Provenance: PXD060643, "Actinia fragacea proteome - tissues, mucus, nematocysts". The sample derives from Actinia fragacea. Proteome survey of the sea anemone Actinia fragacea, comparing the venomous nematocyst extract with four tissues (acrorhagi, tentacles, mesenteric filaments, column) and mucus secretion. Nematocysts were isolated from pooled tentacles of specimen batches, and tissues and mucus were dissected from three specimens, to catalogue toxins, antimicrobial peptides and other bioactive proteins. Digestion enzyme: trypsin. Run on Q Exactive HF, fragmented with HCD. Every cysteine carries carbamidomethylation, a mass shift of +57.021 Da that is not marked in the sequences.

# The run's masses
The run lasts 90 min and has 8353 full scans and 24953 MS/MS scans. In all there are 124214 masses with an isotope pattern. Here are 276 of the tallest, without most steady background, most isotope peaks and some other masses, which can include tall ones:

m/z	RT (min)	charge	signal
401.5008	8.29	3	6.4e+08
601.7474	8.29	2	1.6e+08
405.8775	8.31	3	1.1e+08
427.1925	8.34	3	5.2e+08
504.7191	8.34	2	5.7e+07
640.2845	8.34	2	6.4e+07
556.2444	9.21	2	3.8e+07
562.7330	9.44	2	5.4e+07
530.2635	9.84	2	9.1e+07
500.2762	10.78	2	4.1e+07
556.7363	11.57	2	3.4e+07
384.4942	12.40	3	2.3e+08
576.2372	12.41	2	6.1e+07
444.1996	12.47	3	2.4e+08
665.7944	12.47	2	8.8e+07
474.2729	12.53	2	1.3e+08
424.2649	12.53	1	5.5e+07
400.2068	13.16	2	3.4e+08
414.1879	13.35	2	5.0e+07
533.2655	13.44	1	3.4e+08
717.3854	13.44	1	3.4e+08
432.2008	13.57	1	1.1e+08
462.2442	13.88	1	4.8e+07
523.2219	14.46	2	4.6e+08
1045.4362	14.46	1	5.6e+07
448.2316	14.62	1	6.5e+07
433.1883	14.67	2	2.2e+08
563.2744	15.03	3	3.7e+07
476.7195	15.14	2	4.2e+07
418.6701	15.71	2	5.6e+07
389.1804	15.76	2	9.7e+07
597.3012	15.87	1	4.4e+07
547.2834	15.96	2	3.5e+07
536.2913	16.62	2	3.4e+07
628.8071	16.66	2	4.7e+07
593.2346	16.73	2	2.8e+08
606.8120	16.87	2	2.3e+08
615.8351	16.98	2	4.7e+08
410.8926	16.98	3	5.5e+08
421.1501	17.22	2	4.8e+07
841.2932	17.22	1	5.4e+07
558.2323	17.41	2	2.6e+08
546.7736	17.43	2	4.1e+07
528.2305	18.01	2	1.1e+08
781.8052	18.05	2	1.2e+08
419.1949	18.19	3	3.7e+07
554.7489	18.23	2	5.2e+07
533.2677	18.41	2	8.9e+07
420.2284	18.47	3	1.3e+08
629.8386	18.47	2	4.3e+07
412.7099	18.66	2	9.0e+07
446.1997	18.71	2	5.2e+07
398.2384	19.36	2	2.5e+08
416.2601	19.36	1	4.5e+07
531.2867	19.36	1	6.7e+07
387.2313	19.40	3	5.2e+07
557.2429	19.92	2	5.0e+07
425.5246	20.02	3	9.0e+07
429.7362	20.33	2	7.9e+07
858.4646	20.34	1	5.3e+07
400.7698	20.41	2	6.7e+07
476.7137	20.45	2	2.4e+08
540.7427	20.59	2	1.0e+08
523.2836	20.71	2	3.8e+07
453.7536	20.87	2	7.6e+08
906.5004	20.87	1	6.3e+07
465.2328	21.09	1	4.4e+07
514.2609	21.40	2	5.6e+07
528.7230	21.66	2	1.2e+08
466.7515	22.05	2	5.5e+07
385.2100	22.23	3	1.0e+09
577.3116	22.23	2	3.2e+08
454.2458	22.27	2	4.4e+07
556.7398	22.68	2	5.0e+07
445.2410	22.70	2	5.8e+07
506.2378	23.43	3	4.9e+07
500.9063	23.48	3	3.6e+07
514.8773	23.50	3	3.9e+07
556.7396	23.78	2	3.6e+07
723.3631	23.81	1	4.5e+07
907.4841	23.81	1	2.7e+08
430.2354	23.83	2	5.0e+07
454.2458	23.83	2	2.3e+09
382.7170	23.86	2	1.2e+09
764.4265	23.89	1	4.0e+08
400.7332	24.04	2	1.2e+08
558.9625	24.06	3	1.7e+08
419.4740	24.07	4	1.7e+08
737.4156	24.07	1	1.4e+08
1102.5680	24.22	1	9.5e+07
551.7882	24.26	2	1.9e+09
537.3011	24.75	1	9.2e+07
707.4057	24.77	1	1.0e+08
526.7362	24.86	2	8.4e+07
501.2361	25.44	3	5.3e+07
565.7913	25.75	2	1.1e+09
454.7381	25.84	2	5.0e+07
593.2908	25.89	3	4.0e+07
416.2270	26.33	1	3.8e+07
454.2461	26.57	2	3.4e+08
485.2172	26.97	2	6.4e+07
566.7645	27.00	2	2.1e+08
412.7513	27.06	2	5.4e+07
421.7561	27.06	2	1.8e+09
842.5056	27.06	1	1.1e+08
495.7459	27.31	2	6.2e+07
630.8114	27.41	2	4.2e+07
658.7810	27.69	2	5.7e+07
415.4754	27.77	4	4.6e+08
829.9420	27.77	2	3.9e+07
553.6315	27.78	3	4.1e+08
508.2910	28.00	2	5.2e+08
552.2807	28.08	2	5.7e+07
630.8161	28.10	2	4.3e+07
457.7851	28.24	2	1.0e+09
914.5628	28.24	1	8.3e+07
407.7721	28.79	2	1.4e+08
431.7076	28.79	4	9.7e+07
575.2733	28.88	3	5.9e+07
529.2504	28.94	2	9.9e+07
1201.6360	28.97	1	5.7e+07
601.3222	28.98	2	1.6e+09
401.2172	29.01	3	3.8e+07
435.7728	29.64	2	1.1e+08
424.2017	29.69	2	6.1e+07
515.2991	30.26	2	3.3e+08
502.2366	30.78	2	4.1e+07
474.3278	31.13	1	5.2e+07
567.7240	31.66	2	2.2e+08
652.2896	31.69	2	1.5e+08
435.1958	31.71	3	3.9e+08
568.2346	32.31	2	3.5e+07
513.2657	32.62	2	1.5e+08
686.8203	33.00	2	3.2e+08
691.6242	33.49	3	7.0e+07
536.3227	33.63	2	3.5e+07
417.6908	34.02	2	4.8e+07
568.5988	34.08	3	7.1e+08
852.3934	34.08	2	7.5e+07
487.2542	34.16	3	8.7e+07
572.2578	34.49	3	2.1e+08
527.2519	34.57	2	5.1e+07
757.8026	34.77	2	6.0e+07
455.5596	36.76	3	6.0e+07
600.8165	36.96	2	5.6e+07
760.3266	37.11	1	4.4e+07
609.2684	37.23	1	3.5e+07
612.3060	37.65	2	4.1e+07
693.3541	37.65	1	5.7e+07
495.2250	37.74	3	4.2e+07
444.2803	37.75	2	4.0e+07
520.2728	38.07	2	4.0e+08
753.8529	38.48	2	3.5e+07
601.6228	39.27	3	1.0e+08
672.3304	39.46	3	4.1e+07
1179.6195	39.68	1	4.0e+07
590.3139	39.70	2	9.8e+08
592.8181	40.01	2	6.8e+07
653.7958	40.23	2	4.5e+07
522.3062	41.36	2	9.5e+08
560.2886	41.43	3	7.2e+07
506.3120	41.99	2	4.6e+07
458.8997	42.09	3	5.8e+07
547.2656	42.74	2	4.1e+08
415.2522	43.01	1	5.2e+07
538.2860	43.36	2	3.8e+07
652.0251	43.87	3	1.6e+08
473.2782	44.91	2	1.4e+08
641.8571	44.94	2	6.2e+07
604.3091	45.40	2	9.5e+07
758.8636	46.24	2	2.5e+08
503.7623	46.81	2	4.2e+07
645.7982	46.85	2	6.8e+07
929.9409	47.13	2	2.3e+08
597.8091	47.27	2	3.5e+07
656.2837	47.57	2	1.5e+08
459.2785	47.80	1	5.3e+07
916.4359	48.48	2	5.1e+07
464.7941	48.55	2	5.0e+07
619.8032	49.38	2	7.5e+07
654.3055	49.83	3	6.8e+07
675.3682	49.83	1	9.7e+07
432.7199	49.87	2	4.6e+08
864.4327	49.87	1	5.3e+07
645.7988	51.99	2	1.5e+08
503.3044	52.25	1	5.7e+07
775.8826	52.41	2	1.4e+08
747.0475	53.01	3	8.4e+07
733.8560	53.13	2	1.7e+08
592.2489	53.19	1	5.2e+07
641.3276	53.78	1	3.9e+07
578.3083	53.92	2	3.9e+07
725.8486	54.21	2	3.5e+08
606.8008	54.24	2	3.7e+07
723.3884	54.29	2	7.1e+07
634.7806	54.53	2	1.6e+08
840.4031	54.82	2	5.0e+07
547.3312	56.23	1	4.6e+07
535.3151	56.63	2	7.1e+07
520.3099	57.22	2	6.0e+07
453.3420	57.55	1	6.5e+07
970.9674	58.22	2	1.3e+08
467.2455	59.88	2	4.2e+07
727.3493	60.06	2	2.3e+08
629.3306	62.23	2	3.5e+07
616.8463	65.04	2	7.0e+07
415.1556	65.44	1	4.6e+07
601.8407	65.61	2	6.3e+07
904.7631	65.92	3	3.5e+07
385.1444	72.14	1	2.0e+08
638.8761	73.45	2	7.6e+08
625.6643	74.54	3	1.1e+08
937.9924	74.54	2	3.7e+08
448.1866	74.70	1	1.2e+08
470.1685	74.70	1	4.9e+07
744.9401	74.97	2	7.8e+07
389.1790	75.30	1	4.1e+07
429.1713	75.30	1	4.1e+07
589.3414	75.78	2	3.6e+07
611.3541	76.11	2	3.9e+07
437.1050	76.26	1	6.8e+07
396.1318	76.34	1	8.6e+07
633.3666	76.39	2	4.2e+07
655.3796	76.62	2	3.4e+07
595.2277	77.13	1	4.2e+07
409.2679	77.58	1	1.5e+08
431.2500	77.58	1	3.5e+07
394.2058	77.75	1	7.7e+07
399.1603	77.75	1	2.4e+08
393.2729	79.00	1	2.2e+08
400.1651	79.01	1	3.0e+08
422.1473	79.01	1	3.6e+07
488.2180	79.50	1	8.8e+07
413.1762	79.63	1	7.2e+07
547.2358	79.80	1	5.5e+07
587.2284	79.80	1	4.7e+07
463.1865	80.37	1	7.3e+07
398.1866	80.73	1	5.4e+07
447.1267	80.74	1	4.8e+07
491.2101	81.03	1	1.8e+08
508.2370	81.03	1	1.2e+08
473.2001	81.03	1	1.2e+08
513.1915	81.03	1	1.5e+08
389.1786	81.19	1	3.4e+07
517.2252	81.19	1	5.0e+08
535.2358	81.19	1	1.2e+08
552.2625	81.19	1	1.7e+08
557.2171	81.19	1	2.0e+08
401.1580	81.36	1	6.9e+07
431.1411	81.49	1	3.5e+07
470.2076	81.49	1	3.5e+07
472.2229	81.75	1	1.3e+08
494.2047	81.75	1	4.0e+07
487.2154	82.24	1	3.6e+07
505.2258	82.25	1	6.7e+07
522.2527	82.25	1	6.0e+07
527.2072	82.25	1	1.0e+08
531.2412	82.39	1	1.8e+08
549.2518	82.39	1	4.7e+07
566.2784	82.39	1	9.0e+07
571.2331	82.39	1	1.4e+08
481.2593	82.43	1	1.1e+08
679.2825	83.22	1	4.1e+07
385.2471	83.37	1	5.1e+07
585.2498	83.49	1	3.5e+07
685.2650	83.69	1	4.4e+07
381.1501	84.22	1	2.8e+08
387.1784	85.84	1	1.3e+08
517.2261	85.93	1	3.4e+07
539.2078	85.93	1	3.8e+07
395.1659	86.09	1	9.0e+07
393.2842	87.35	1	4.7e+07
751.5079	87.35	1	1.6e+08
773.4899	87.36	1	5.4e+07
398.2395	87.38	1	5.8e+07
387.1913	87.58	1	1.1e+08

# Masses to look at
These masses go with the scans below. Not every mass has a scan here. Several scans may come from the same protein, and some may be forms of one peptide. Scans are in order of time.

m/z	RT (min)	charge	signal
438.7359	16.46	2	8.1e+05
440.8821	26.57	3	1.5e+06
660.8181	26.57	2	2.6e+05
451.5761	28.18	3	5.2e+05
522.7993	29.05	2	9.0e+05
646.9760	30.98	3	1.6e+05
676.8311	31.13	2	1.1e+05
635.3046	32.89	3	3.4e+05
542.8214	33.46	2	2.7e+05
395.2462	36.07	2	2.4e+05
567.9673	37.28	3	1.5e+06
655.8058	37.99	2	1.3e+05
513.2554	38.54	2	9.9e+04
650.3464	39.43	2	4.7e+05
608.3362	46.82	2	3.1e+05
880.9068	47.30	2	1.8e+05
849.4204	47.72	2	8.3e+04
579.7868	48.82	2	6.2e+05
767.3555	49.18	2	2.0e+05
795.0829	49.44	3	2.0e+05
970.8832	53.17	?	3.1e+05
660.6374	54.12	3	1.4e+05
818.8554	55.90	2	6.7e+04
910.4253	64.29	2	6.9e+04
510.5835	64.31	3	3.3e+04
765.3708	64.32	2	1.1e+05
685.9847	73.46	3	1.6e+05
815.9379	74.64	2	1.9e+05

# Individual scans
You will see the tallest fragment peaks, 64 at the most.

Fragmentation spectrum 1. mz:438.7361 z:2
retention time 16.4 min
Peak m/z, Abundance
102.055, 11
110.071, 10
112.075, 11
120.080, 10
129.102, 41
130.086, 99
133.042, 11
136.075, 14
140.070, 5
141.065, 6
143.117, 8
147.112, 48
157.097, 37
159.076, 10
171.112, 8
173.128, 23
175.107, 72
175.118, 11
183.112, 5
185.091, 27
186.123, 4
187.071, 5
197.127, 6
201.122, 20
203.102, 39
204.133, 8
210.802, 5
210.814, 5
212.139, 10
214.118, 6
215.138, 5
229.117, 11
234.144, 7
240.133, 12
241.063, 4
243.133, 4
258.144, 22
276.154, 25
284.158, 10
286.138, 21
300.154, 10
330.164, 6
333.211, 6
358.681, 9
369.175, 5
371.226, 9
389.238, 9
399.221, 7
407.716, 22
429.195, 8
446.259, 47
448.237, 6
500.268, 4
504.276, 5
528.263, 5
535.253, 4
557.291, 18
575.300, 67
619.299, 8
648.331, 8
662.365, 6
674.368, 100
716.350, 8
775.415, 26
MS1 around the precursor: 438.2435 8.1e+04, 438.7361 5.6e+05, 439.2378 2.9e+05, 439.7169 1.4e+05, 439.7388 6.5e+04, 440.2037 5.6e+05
Peptide: TTVEGLEK
Match confidence: almost certain, 99%
Protein: Microtubule-associated protein RP/EB family member 1-like (LOC116288783, A0A6P8H7L8, Actinia tenebrosa)
Fragment ions: immonium E at 102.055, y1-H2O at 129.102, y1-NH3 at 130.086, internal GL-CO at 143.117, y1 at 147.112, internal EG-CO at 159.076, internal GL at 171.112, internal TV-CO at 173.128, a2 at 175.107, internal TV-H2O at 183.112, b2-H2O at 185.091, internal EG at 187.071, internal TV at 201.122, b2 at 203.102, internal LE-CO at 215.138, internal VE at 229.117, internal LE at 243.133, y2-H2O at 258.144, y2 at 276.154, b3-H2O at 284.158, internal VEG at 286.138, internal EGL at 300.154, internal TVE at 330.164, y3-H2O at 371.226, y3 at 389.238, internal VEGL at 399.221, internal EGLE at 429.195, y4 at 446.259, y5-H2O at 557.291, y5 at 575.300, y6 at 674.368, y7 at 775.415

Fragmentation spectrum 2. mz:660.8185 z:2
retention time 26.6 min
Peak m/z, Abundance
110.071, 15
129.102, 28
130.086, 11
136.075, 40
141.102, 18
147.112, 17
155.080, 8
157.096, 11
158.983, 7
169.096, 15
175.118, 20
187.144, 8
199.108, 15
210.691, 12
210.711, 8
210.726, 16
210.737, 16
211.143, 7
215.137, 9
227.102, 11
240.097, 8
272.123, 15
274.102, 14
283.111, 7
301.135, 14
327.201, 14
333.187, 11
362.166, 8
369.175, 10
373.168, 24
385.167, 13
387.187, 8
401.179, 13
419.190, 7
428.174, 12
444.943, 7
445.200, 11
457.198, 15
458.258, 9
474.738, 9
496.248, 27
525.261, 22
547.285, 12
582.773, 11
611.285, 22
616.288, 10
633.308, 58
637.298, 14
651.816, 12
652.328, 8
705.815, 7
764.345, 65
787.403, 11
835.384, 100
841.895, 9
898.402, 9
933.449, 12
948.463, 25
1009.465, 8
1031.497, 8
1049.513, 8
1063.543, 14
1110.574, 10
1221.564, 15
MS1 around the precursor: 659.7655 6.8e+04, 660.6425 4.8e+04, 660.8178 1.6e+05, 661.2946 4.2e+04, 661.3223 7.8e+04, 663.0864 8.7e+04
Peptide: VGDTLAMHYTGR
Match confidence: almost certain, 99%
Protein: peptidylprolyl isomerase (LOC116294251, A0A6P8HPY9, Actinia tenebrosa)
Fragment ions: immonium H at 110.071, a2 at 129.102, immonium Y at 136.075, b2 at 157.096, y1 at 175.118, internal TL-CO at 187.144, internal TL at 215.137, b3 at 272.123, internal GDT at 274.102, y3 at 333.187, b4 at 373.168, internal GDTL at 387.187, y8^2 at 474.738, y4 at 496.248, y9^2 at 525.261, y10^2 at 582.773, y11^2 at 611.285, y5 at 633.308, p-H2O^2 at 651.816, y6 at 764.345, y7 at 835.384, y8 at 948.463, y9-H2O at 1031.497, y9 at 1049.513, y11 at 1221.564

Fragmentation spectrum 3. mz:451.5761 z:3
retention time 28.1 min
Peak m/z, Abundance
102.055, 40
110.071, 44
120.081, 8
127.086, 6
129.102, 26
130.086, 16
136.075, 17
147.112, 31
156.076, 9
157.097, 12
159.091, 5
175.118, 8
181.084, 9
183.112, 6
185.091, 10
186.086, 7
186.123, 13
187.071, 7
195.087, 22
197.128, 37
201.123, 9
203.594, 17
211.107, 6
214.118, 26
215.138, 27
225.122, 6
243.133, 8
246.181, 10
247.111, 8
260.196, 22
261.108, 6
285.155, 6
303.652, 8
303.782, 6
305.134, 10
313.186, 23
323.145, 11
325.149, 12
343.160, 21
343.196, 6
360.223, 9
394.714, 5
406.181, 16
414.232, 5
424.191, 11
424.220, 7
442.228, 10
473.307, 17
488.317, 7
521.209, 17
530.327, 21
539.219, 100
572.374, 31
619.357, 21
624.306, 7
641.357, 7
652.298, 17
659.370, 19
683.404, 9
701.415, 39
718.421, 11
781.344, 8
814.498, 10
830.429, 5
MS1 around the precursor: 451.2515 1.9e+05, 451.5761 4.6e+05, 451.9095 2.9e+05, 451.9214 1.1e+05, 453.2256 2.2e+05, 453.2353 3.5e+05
Peptide: unknown

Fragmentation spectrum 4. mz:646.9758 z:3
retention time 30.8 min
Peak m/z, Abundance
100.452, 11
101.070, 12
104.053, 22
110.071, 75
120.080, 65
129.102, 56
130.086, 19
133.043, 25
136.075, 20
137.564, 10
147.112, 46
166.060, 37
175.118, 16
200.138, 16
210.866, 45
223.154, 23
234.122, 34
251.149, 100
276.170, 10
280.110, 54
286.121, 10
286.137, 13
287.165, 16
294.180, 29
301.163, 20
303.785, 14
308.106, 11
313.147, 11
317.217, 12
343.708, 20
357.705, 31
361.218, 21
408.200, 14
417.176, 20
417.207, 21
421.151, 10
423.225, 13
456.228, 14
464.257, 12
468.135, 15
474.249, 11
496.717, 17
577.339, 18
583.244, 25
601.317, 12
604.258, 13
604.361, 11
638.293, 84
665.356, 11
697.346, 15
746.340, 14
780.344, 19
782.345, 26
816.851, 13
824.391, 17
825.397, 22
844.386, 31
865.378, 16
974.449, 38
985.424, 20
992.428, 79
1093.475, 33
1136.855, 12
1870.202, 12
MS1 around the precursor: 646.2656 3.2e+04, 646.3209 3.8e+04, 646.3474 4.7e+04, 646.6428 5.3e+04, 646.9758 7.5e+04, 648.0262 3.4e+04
Peptide: LHGLVGHMTPDNEDQFK isolated at M+1
Match confidence: almost certain, 99%
Protein: Protein disulfide-isomerase (LOC116299976, A0A6P8I7L6, Actinia tenebrosa)
Fragment ions: immonium Q at 101.070, immonium M at 104.053, immonium H at 110.071, immonium F at 120.080, y1-H2O at 129.102, y1-NH3 at 130.086, y1 at 147.112, a2 at 223.154, b2 at 251.149, y2-H2O at 276.170, y2 at 294.180, b7^2 at 357.705, b8^2 at 423.225, y8^2 at 496.717, b6 at 577.339, y6 at 780.344, y15^2 at 844.386, y8 at 992.428, y9 at 1093.475

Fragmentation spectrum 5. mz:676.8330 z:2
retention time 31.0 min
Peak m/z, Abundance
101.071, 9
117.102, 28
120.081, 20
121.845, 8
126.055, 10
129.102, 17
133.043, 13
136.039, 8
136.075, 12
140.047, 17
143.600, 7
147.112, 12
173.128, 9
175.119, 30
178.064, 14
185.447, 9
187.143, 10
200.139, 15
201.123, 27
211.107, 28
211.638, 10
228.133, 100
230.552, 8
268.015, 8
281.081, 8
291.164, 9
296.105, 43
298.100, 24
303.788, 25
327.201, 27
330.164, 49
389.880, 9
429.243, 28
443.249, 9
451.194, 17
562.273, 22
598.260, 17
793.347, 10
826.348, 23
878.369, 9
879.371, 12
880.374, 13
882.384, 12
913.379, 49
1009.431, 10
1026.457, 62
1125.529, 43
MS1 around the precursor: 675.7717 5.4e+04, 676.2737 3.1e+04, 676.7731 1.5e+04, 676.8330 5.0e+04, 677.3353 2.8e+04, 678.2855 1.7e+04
Peptide: VQVISNNFCSGK
Match confidence: almost certain, 99%
Protein: Chondroitin proteoglycan 2-like (LOC116308099, A0A6P8J980, Actinia tenebrosa)
Fragment ions: immonium Q at 101.071, immonium F at 120.081, y1-H2O at 129.102, immonium C(cam) at 133.043, y1 at 147.112, internal IS-CO at 173.128, a2 at 200.139, internal IS at 201.123, b2-NH3 at 211.107, b2 at 228.133, y3 at 291.164, b3 at 327.201, y4 at 451.194, y5 at 598.260, y7 at 826.348, y8 at 913.379, y9-NH3 at 1009.431, y9 at 1026.457, y10 at 1125.529

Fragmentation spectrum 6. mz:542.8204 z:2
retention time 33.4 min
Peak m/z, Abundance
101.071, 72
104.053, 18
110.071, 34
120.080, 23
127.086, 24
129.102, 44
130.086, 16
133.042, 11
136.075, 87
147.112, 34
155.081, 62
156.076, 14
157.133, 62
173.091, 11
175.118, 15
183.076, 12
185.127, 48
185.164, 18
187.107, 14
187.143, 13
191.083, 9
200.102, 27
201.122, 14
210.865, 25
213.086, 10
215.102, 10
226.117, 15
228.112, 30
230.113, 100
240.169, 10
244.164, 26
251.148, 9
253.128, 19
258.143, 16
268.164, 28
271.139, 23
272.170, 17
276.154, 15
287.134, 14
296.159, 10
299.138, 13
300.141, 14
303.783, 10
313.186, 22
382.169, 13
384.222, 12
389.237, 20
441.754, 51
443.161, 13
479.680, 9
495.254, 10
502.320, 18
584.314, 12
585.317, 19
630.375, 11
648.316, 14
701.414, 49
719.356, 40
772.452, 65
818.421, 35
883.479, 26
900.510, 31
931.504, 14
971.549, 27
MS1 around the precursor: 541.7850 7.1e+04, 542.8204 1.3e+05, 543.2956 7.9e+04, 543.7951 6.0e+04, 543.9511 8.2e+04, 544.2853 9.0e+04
Peptide: LAQAAQLLEK
Match confidence: almost certain, 99%
Protein: Malate synthase (LOC116307235, A0A6P8J861, Actinia tenebrosa)
Fragment ions: immonium Q at 101.071, y1-H2O at 129.102, y1-NH3 at 130.086, y1 at 147.112, a2 at 157.133, b2 at 185.127, y2-H2O at 258.143, internal AQA at 271.139, y2 at 276.154, b3-NH3 at 296.159, b3 at 313.186, b4 at 384.222, y3 at 389.237, y8-H2O^2 at 441.754, y4 at 502.320, y5 at 630.375, y6 at 701.414, y7 at 772.452, y8-NH3 at 883.479, y8 at 900.510, y9 at 971.549

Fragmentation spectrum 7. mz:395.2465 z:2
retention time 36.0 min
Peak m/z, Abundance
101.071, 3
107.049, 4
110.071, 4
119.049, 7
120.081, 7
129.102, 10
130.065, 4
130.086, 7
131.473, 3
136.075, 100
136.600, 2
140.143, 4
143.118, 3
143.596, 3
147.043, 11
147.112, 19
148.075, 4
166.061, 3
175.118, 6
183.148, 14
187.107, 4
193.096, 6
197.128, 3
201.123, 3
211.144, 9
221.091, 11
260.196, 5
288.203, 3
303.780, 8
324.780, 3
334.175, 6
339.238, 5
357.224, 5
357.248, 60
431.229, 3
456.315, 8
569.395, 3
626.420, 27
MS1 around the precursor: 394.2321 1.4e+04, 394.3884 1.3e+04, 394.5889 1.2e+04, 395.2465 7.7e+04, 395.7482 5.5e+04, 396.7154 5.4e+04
Peptide: YGLVPIK
Match confidence: almost certain, 99%
Protein: Complement C3-like isoform X1 (LOC116308248, A0A6P8J3B6, Actinia tenebrosa)
Fragment ions: y1-H2O at 129.102, y1-NH3 at 130.086, immonium Y at 136.075, y1 at 147.112, internal PI-CO at 183.148, a2 at 193.096, internal VP at 197.128, internal PI at 211.144, b2 at 221.091, y2 at 260.196, b3 at 334.175, y3-H2O at 339.238, y3 at 357.248, y4 at 456.315, y5 at 569.395, y6 at 626.420

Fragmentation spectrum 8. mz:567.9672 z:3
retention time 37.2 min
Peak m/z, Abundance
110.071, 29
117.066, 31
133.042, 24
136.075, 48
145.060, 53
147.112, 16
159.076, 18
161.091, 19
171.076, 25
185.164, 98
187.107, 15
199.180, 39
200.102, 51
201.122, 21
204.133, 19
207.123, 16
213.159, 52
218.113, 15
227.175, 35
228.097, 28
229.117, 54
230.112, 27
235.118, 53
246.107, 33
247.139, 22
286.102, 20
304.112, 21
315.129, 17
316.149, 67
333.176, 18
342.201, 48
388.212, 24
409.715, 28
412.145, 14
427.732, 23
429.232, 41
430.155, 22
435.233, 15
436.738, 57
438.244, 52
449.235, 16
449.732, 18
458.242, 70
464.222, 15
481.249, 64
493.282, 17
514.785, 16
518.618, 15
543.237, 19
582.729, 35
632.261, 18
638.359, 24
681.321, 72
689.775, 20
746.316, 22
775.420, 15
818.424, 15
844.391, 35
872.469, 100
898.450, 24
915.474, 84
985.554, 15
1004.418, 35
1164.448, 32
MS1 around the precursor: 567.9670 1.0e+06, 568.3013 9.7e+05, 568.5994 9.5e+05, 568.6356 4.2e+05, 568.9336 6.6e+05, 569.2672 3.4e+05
Peptide: not identified

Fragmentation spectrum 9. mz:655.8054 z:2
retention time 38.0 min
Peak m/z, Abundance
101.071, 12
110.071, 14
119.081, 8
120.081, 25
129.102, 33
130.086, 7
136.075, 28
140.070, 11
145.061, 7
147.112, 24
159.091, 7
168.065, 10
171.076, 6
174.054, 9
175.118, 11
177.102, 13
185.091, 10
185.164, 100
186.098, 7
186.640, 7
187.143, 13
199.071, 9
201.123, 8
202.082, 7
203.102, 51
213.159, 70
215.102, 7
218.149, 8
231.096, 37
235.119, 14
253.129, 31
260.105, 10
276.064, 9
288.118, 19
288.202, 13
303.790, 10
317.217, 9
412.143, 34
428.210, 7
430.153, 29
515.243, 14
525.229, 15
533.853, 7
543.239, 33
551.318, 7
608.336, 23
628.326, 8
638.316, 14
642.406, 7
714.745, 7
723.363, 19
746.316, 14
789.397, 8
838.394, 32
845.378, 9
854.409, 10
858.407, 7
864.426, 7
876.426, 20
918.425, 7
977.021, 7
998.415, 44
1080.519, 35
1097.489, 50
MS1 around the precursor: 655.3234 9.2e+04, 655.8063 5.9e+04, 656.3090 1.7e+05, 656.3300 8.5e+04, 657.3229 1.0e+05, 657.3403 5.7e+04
Peptide: TEGFSEDDLVAK
Match confidence: highly likely, 95%
Protein: pyridoxal 5'-phosphate synthase (LOC116304490, A0A6P8IVC3, Actinia tenebrosa)
Fragment ions: immonium F at 120.081, y1-H2O at 129.102, y1-NH3 at 130.086, y1 at 147.112, y2-NH3 at 201.123, a2 at 203.102, y2 at 218.149, b2 at 231.096, b3 at 288.118, y3 at 317.217, y7 at 789.397, y8 at 876.426, y10 at 1080.519

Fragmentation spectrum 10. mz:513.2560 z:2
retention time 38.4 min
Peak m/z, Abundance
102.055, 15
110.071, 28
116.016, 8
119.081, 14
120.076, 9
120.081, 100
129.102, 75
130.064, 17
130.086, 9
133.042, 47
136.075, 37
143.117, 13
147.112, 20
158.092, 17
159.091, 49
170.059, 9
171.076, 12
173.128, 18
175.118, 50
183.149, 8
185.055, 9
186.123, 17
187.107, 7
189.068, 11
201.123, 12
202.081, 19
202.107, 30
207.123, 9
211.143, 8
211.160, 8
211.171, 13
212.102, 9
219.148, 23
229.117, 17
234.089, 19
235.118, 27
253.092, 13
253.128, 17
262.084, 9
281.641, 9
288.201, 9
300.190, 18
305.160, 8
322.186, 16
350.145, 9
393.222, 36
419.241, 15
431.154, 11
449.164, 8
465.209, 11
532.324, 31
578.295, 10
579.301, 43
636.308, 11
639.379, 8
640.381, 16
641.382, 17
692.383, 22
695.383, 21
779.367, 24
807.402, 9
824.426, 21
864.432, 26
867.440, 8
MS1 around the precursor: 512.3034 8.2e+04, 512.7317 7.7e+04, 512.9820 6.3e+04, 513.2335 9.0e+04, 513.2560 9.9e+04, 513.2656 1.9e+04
Peptide: SNEYLMLR
Match confidence: almost certain, 99%
Protein: Complement C3-like isoform X1 (LOC116308248, A0A6P8J3B6, Actinia tenebrosa)
Fragment ions: immonium E at 102.055, immonium Y at 136.075, y1-NH3 at 158.092, y1 at 175.118, b2-NH3 at 185.055, b2 at 202.081, y2 at 288.201, y3 at 419.241, y4 at 532.324, y5 at 695.383, y6-NH3 at 807.402, y6 at 824.426

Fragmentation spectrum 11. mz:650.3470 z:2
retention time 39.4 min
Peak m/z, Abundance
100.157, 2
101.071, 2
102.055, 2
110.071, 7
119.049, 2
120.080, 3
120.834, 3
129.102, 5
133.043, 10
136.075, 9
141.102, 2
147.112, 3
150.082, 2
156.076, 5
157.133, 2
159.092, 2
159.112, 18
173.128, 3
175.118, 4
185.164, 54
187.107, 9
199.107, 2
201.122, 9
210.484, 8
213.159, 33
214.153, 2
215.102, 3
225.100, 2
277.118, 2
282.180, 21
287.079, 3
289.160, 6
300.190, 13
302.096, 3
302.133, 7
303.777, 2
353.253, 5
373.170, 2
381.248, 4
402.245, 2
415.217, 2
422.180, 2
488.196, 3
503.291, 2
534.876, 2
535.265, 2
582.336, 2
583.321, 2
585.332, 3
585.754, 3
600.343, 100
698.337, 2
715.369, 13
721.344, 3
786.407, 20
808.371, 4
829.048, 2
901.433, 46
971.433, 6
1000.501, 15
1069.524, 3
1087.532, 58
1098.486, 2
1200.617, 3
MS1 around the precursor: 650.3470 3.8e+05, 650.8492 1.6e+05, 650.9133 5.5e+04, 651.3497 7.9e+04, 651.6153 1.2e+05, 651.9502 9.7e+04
Peptide: VLSVDADPTLGGR
Match confidence: almost certain, 99%
Protein: Heat shock 70 kDa protein 4-like isoform X1 (LOC116299018, A0A6P8I4K5, Actinia tenebrosa)
Fragment ions: internal SV-CO at 159.112, internal LS-CO at 173.128, y1 at 175.118, a2 at 185.164, internal SV at 187.107, internal PT at 199.107, internal LS at 201.122, b2 at 213.159, internal VD at 215.102, b3-H2O at 282.180, y3 at 289.160, b3 at 300.190, internal DAD at 302.096, internal SVD at 302.133, internal SVDA at 373.170, b4-H2O at 381.248, y4 at 402.245, internal LSVD at 415.217, y5 at 503.291, y11-H2O^2 at 535.265, y6-H2O at 582.336, y6-NH3 at 583.321, y6 at 600.343, y7-NH3 at 698.337, y7 at 715.369, y8 at 786.407, y9 at 901.433, y10 at 1000.501, y11-H2O at 1069.524, y11 at 1087.532, y12 at 1200.617

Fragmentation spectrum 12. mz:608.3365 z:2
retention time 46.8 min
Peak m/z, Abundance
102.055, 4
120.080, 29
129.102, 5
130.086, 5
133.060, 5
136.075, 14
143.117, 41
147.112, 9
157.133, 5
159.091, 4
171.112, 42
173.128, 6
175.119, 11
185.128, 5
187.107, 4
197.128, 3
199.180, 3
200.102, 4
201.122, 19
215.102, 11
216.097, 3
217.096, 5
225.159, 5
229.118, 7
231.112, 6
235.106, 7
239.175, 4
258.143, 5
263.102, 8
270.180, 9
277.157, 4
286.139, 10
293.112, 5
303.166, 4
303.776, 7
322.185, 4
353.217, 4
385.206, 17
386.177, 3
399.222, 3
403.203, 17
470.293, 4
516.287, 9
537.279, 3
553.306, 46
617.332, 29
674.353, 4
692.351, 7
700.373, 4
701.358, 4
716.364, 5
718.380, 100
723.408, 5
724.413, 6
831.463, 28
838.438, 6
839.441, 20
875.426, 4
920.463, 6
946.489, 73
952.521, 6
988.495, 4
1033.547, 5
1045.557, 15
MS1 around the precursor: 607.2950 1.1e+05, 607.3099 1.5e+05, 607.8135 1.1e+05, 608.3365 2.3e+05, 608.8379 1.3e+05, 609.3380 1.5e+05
Peptide: GLVDITTLNNR
Match confidence: almost certain, 99%
Protein: Major vault protein (LOC116290889, A0A6P8HMK9, Actinia tenebrosa)
Fragment ions: a2 at 143.117, b2 at 171.112, y1 at 175.119, internal VD-CO at 187.107, internal DI-CO at 201.122, internal VD at 215.102, internal DI at 229.118, b3 at 270.180, b4 at 385.206, y3-NH3 at 386.177, y3 at 403.203, y4 at 516.287, y5 at 617.332, y6-H2O at 700.373, y6-NH3 at 701.358, y6 at 718.380, y7 at 831.463, y8 at 946.489, y9 at 1045.557

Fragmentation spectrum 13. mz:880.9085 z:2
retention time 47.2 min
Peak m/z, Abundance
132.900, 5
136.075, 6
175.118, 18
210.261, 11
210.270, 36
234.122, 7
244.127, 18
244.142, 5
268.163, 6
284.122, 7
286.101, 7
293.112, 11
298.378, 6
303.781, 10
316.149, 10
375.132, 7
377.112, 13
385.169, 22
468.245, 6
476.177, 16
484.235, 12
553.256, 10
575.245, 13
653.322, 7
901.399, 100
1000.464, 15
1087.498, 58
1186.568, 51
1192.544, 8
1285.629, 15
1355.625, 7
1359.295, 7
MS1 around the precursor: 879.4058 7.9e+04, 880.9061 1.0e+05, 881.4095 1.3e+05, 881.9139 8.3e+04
Peptide: VTDCVVSVPSYYTDR
Match confidence: almost certain, 99%
Protein: Heat shock 70 kDa protein 4-like isoform X1 (LOC116299018, A0A6P8I4K5, Actinia tenebrosa)
Fragment ions: immonium Y at 136.075, y1 at 175.118, b3 at 316.149, internal DCV at 375.132, internal TDC at 377.112, b4 at 476.177, b5 at 575.245, y7 at 901.399, y8 at 1000.464, y9 at 1087.498, y10 at 1186.568, y11 at 1285.629

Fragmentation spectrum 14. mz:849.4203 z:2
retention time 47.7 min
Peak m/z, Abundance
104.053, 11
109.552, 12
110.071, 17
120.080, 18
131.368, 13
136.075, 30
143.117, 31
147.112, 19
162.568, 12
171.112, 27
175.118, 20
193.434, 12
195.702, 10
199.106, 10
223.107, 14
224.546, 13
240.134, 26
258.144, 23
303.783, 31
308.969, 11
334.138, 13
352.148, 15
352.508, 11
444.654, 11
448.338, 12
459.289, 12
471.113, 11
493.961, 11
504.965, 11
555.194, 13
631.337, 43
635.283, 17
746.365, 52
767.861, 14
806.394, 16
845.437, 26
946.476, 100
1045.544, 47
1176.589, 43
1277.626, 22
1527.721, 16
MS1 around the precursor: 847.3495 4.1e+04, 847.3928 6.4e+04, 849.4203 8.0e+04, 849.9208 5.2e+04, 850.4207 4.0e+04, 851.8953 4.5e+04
Peptide: AVSYTMVTVDGDNVVK
Match confidence: almost certain, 99%
Protein: Uncharacterized protein LOC116298900 (LOC116298900, A0A6P8I7V3, Actinia tenebrosa)
Fragment ions: immonium M at 104.053, immonium Y at 136.075, a2 at 143.117, y1 at 147.112, b2 at 171.112, b3-H2O at 240.134, b3 at 258.144, internal SYT-H2O at 334.138, internal SYT at 352.148, y4 at 459.289, y6 at 631.337, b6-H2O at 635.283, y7 at 746.365, y8 at 845.437, y9 at 946.476, y10 at 1045.544, y11 at 1176.589, y12 at 1277.626, y14 at 1527.721

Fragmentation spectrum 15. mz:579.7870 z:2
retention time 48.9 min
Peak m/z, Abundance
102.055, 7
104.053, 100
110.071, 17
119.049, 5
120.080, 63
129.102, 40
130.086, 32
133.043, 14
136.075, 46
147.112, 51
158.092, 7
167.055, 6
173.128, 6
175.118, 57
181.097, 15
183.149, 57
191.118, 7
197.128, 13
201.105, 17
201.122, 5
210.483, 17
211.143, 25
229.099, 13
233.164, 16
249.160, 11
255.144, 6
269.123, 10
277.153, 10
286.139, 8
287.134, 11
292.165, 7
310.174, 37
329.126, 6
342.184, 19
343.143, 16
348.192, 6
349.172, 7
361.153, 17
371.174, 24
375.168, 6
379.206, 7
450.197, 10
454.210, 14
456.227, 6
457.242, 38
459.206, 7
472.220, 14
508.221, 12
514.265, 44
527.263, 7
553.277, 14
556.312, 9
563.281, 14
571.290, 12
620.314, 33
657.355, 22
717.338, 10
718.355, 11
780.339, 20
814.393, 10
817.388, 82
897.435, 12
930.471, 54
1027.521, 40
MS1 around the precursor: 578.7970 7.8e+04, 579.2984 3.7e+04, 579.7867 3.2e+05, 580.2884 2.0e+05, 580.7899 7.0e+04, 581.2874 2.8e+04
Peptide: MPLCTVFYK
Match confidence: almost certain, 99%
Protein: Protein disulfide-isomerase (LOC116299976, A0A6P8I7L6, Actinia tenebrosa)
Fragment ions: immonium M at 104.053, immonium F at 120.080, y1-H2O at 129.102, y1-NH3 at 130.086, immonium C(cam) at 133.043, immonium Y at 136.075, y1 at 147.112, internal TV-CO at 173.128, internal PL-CO at 183.149, a2 at 201.105, internal TV at 201.122, internal PL at 211.143, b2 at 229.099, y2-H2O at 292.165, y2 at 310.174, b3 at 342.184, internal CTV-H2O at 343.143, internal TVF at 348.192, internal CTV at 361.153, internal PLC at 371.174, internal LCT at 375.168, y3 at 457.242, internal PLCT at 472.220, internal CTVF at 508.221, y8^2 at 514.265, y4 at 556.312, internal PLCTV at 571.290, y5 at 657.355, internal PLCTVF at 718.355, y6 at 817.388, y7 at 930.471, y8 at 1027.521

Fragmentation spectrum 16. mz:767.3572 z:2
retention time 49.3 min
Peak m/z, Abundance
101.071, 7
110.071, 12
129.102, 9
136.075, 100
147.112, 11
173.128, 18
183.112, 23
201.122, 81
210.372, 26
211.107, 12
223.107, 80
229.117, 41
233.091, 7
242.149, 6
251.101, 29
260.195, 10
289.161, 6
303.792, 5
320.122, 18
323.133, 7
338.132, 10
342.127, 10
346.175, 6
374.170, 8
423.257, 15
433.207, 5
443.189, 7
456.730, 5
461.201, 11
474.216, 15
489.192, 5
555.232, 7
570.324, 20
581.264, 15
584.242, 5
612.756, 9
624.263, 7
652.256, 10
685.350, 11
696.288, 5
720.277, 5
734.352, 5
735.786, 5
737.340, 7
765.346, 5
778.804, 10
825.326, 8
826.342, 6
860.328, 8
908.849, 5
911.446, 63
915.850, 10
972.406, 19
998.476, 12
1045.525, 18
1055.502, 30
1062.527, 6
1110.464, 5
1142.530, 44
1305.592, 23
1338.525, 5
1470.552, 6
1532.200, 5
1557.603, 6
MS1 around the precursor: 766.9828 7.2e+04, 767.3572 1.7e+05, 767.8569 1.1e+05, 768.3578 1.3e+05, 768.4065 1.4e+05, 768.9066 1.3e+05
Peptide: no peptide assigned

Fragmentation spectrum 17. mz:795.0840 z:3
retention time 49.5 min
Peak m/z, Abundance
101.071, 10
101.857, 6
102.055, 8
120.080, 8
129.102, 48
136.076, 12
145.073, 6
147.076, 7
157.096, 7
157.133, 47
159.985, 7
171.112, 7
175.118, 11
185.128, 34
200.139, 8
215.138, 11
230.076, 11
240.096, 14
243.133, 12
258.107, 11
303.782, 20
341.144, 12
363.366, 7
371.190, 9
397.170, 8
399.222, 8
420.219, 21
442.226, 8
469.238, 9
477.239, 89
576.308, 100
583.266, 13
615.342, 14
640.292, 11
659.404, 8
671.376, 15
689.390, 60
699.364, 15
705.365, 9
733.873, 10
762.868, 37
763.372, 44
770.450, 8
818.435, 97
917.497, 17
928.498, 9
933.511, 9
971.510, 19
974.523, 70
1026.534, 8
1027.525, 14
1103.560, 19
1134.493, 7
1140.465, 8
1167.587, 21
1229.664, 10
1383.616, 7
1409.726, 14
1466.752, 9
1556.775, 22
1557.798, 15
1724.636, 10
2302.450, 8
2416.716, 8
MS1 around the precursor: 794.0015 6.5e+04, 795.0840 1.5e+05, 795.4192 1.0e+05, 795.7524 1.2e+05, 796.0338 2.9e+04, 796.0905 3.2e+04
Peptide: ALEQSGLKPDQLEGVEIVGGSTR
Match confidence: almost certain, 99%
Protein: Heat shock 70 kDa protein 4-like isoform X1 (LOC116299018, A0A6P8I4K5, Actinia tenebrosa)
Fragment ions: immonium Q at 101.071, immonium E at 102.055, internal GV-CO at 129.102, internal GV at 157.096, a2 at 157.133, internal GL at 171.112, y1 at 175.118, b2 at 185.128, internal LE-CO at 215.138, internal EQ-H2O at 240.096, internal LE at 243.133, internal EQ at 258.107, internal PDQ at 341.144, internal LEQ at 371.190, internal LEGV at 399.222, y4 at 420.219, b4 at 442.226, internal KPDQ at 469.238, y5 at 477.239, y6 at 576.308, internal PDQLE at 583.266, internal PDQLEG at 640.292, y7-H2O at 671.376, y7 at 689.390, b7 at 699.364, b13^2 at 705.365, b14^2 at 733.873, y8 at 818.435, y9 at 917.497, y19^2 at 971.510, y10 at 974.523, y20-H2O^2 at 1026.534, y11 at 1103.560, b11 at 1167.587, b13 at 1409.726, b14 at 1466.752, y15 at 1556.775

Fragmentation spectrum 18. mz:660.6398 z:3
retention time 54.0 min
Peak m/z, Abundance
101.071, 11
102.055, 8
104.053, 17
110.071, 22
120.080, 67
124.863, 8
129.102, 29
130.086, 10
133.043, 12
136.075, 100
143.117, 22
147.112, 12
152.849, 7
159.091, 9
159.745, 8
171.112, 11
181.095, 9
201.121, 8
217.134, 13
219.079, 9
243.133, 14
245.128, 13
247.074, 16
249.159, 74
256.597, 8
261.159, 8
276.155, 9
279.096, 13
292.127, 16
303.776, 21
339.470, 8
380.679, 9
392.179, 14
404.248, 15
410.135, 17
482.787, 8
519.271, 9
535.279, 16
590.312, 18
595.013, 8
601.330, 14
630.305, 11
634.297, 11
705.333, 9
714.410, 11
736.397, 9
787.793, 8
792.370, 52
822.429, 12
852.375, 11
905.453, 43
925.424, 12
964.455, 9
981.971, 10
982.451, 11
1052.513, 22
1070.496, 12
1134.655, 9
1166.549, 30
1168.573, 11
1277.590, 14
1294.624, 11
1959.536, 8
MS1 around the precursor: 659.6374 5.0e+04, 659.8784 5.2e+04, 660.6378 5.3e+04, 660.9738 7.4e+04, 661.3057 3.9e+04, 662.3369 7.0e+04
Peptide: IYDMYQNFISDADKEK
Match confidence: almost certain, 99%
Protein: Heat shock 70 kDa protein 4-like isoform X1 (LOC116299018, A0A6P8I4K5, Actinia tenebrosa)
Fragment ions: immonium Q at 101.071, immonium E at 102.055, immonium M at 104.053, immonium F at 120.080, y1-H2O at 129.102, y1-NH3 at 130.086, immonium Y at 136.075, y1 at 147.112, internal IS at 201.121, internal DM-CO at 219.079, internal DM at 247.074, a2 at 249.159, internal FI at 261.159, y2 at 276.155, internal YD at 279.096, internal YQ at 292.127, b3 at 392.179, y3 at 404.248, internal YDM at 410.135, y4 at 519.271, y5 at 590.312, y6 at 705.333, y7 at 792.370, y14^2 at 852.375, y8 at 905.453, y9 at 1052.513, y10 at 1166.549, y11-NH3 at 1277.590, y11 at 1294.624

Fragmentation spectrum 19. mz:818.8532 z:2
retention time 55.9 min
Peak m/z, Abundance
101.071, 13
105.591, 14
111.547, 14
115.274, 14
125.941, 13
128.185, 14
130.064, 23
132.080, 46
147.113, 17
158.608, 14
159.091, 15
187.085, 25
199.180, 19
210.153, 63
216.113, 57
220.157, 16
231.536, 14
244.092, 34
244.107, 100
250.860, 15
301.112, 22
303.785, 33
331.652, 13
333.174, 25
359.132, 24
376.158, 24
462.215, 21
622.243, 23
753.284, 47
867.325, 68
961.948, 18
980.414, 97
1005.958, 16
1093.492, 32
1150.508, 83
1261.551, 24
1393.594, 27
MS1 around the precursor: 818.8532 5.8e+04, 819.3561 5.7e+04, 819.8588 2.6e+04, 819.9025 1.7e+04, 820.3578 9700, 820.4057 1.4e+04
Peptide: GWDQGLLNMCEGEK
Match confidence: almost certain, 99%
Protein: peptidylprolyl isomerase (LOC116288405, A0A6P8HEJ7, Actinia tenebrosa)
Fragment ions: immonium Q at 101.071, y1 at 147.113, immonium W at 159.091, a2 at 216.113, internal DQ at 244.092, b2 at 244.107, internal DQG at 301.112, y3 at 333.174, b3 at 359.132, y4 at 462.215, y5 at 622.243, y6 at 753.284, y7 at 867.325, y8 at 980.414, y9 at 1093.492, y10 at 1150.508, y11-NH3 at 1261.551, y12 at 1393.594

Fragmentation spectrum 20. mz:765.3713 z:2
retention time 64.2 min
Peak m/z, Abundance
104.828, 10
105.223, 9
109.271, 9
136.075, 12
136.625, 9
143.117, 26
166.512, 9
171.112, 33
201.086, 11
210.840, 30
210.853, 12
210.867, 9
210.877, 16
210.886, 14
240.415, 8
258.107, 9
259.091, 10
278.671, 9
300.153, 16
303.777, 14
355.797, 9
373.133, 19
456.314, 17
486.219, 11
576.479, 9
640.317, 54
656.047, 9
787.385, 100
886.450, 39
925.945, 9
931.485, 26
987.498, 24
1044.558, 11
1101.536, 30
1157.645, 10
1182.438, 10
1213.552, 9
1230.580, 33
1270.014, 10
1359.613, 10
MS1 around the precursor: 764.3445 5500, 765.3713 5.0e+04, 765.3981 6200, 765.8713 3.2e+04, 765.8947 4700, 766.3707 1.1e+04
Peptide: VAEENTVFGFFNR
Match confidence: almost certain, 99%
Protein: Uncharacterized protein LOC116295133 (LOC116295133, A0A6P8I1G1, Actinia tenebrosa)
Fragment ions: a2 at 143.117, b2 at 171.112, internal AE at 201.086, internal EE at 259.091, b3 at 300.153, internal EEN at 373.133, y5 at 640.317, y6 at 787.385, y7 at 886.450, y8 at 987.498, y9 at 1101.536, y10-NH3 at 1213.552, y10 at 1230.580, y11 at 1359.613

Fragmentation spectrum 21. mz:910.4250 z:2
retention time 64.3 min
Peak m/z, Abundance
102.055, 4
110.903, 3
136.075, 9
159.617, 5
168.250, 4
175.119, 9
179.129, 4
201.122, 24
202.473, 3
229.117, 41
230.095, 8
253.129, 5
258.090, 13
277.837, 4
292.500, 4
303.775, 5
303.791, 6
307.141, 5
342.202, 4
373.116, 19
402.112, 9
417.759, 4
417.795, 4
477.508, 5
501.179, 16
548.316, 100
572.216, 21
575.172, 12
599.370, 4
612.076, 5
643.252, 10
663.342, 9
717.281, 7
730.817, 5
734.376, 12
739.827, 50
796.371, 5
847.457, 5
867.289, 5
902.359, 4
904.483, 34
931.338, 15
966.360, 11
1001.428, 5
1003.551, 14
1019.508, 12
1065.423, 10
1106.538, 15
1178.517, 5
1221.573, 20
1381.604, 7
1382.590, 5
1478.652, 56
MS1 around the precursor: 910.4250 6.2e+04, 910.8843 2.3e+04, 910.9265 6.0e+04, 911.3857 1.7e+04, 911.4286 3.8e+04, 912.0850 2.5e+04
Peptide: DLLPCDSDGLADPYIR
Match confidence: almost certain, 99%
Protein: Extended synaptotagmin-2-A-like isoform X1 (LOC116301742, A0A6P8IIN0, Actinia tenebrosa)
Fragment ions: immonium Y at 136.075, y1 at 175.119, a2 at 201.122, b2 at 229.117, internal PC-CO at 230.095, internal PC at 258.090, b3 at 342.202, internal PCD at 373.116, y4 at 548.316, internal PCDSD at 575.172, y5 at 663.342, y13-H2O^2 at 730.817, y6 at 734.376, y13^2 at 739.827, y14^2 at 796.371, y7 at 847.457, y8 at 904.483, y9 at 1019.508, y10 at 1106.538, y11 at 1221.573, y12 at 1381.604, y13 at 1478.652

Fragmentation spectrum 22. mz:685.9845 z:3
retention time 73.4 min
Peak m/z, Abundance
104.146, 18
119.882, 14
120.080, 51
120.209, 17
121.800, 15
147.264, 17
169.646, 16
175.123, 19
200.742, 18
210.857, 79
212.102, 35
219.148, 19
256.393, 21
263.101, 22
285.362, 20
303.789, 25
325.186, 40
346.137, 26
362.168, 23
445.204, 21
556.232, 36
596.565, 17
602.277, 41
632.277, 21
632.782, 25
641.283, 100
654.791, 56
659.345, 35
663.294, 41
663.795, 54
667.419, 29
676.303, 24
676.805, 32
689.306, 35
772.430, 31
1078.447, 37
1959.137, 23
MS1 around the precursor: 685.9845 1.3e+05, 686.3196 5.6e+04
Peptide: no confident match

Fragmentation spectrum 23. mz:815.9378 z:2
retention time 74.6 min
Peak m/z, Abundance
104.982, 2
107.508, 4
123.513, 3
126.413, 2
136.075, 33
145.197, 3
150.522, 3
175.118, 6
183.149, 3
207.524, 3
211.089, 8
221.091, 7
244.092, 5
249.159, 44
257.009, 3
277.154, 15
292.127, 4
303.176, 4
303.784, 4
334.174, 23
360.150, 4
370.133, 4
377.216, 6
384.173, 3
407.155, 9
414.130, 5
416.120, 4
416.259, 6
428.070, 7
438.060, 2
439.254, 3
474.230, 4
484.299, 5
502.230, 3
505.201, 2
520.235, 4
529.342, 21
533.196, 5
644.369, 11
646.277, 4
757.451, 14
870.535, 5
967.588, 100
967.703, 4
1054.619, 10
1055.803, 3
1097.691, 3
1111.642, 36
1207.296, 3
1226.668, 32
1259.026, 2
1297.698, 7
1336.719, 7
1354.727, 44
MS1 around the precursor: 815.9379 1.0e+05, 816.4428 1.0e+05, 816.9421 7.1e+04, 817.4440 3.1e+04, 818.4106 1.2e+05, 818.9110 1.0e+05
Peptide: LYGADGSPLLDLLQR
Match confidence: almost certain, 99%
Protein: Nicotinate phosphoribosyltransferase (LOC116290418, A0A6P8HA28, Actinia tenebrosa)
Fragment ions: immonium Y at 136.075, y1 at 175.118, internal YG at 221.091, internal GAD at 244.092, a2 at 249.159, b2 at 277.154, internal YGA at 292.127, y2 at 303.176, b3 at 334.174, internal YGAD at 407.155, y3 at 416.259, internal PLLD at 439.254, y8^2 at 484.299, b5-H2O at 502.230, b5 at 520.235, y4 at 529.342, y5 at 644.369, b7-H2O at 646.277, y6 at 757.451, y7 at 870.535, y8 at 967.588, y9 at 1054.619, y10 at 1111.642, y11 at 1226.668, y12 at 1297.698, y13-H2O at 1336.719, y13 at 1354.727

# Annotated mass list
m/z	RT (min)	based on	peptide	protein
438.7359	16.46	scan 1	TTVEGLEK	Microtubule-associated protein RP/EB family member 1-like (A0A6P8H7L8)
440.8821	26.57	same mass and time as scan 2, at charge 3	VGDTLAMHYTGR	peptidylprolyl isomerase (A0A6P8HPY9)
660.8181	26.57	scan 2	VGDTLAMHYTGR	peptidylprolyl isomerase (A0A6P8HPY9)
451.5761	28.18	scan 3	unknown	-
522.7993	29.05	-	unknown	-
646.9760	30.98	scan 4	LHGLVGHMTPDNEDQFK isolated at M+1	Protein disulfide-isomerase (A0A6P8I7L6)
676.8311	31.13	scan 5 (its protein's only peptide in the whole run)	VQVISNNFCSGK	Chondroitin proteoglycan 2-like (A0A6P8J980) (rests on one peptide)
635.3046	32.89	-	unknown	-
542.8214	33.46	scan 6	LAQAAQLLEK	Malate synthase (A0A6P8J861)
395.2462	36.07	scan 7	YGLVPIK	Complement C3-like isoform X1 (A0A6P8J3B6)
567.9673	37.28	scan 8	unknown	-
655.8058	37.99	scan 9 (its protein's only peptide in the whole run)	TEGFSEDDLVAK	pyridoxal 5'-phosphate synthase (A0A6P8IVC3) (rests on one peptide)
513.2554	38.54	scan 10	SNEYLMLR	Complement C3-like isoform X1 (A0A6P8J3B6)
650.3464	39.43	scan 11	VLSVDADPTLGGR	Heat shock 70 kDa protein 4-like isoform X1 (A0A6P8I4K5)
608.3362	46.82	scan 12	GLVDITTLNNR	Major vault protein (A0A6P8HMK9)
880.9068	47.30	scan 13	VTDCVVSVPSYYTDR	Heat shock 70 kDa protein 4-like isoform X1 (A0A6P8I4K5)
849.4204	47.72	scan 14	AVSYTMVTVDGDNVVK	Uncharacterized protein LOC116298900 (A0A6P8I7V3)
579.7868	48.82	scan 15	MPLCTVFYK	Protein disulfide-isomerase (A0A6P8I7L6)
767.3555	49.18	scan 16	unknown	-
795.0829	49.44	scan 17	ALEQSGLKPDQLEGVEIVGGSTR	Heat shock 70 kDa protein 4-like isoform X1 (A0A6P8I4K5)
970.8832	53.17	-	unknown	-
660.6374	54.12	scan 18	IYDMYQNFISDADKEK	Heat shock 70 kDa protein 4-like isoform X1 (A0A6P8I4K5)
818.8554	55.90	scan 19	GWDQGLLNMCEGEK	peptidylprolyl isomerase (A0A6P8HEJ7)
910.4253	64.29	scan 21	DLLPCDSDGLADPYIR	Extended synaptotagmin-2-A-like isoform X1 (A0A6P8IIN0)
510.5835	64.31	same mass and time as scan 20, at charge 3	VAEENTVFGFFNR	Uncharacterized protein LOC116295133 (A0A6P8I1G1)
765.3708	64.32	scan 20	VAEENTVFGFFNR	Uncharacterized protein LOC116295133 (A0A6P8I1G1)
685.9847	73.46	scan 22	unknown	-
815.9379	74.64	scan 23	LYGADGSPLLDLLQR	Nicotinate phosphoribosyltransferase (A0A6P8HA28)

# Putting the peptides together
- Scans 4 and 15: 2 peptides of Protein disulfide-isomerase (LOC116299976, A0A6P8I7L6, Actinia tenebrosa). These scans cover residues 1024-1049 of its 1286 residues.
- Scans 7 and 10: 2 peptides of Complement C3-like isoform X1 (LOC116308248, A0A6P8J3B6, Actinia tenebrosa). These scans cover residues 485-492 and 940-946 of its 979 residues.
- Scans 11, 13, 17 and 18: 4 peptides of Heat shock 70 kDa protein 4-like isoform X1 (LOC116299018, A0A6P8I4K5, Actinia tenebrosa). These scans cover residues 137-151, 220-232, 322-344 and 634-649 of its 843 residues.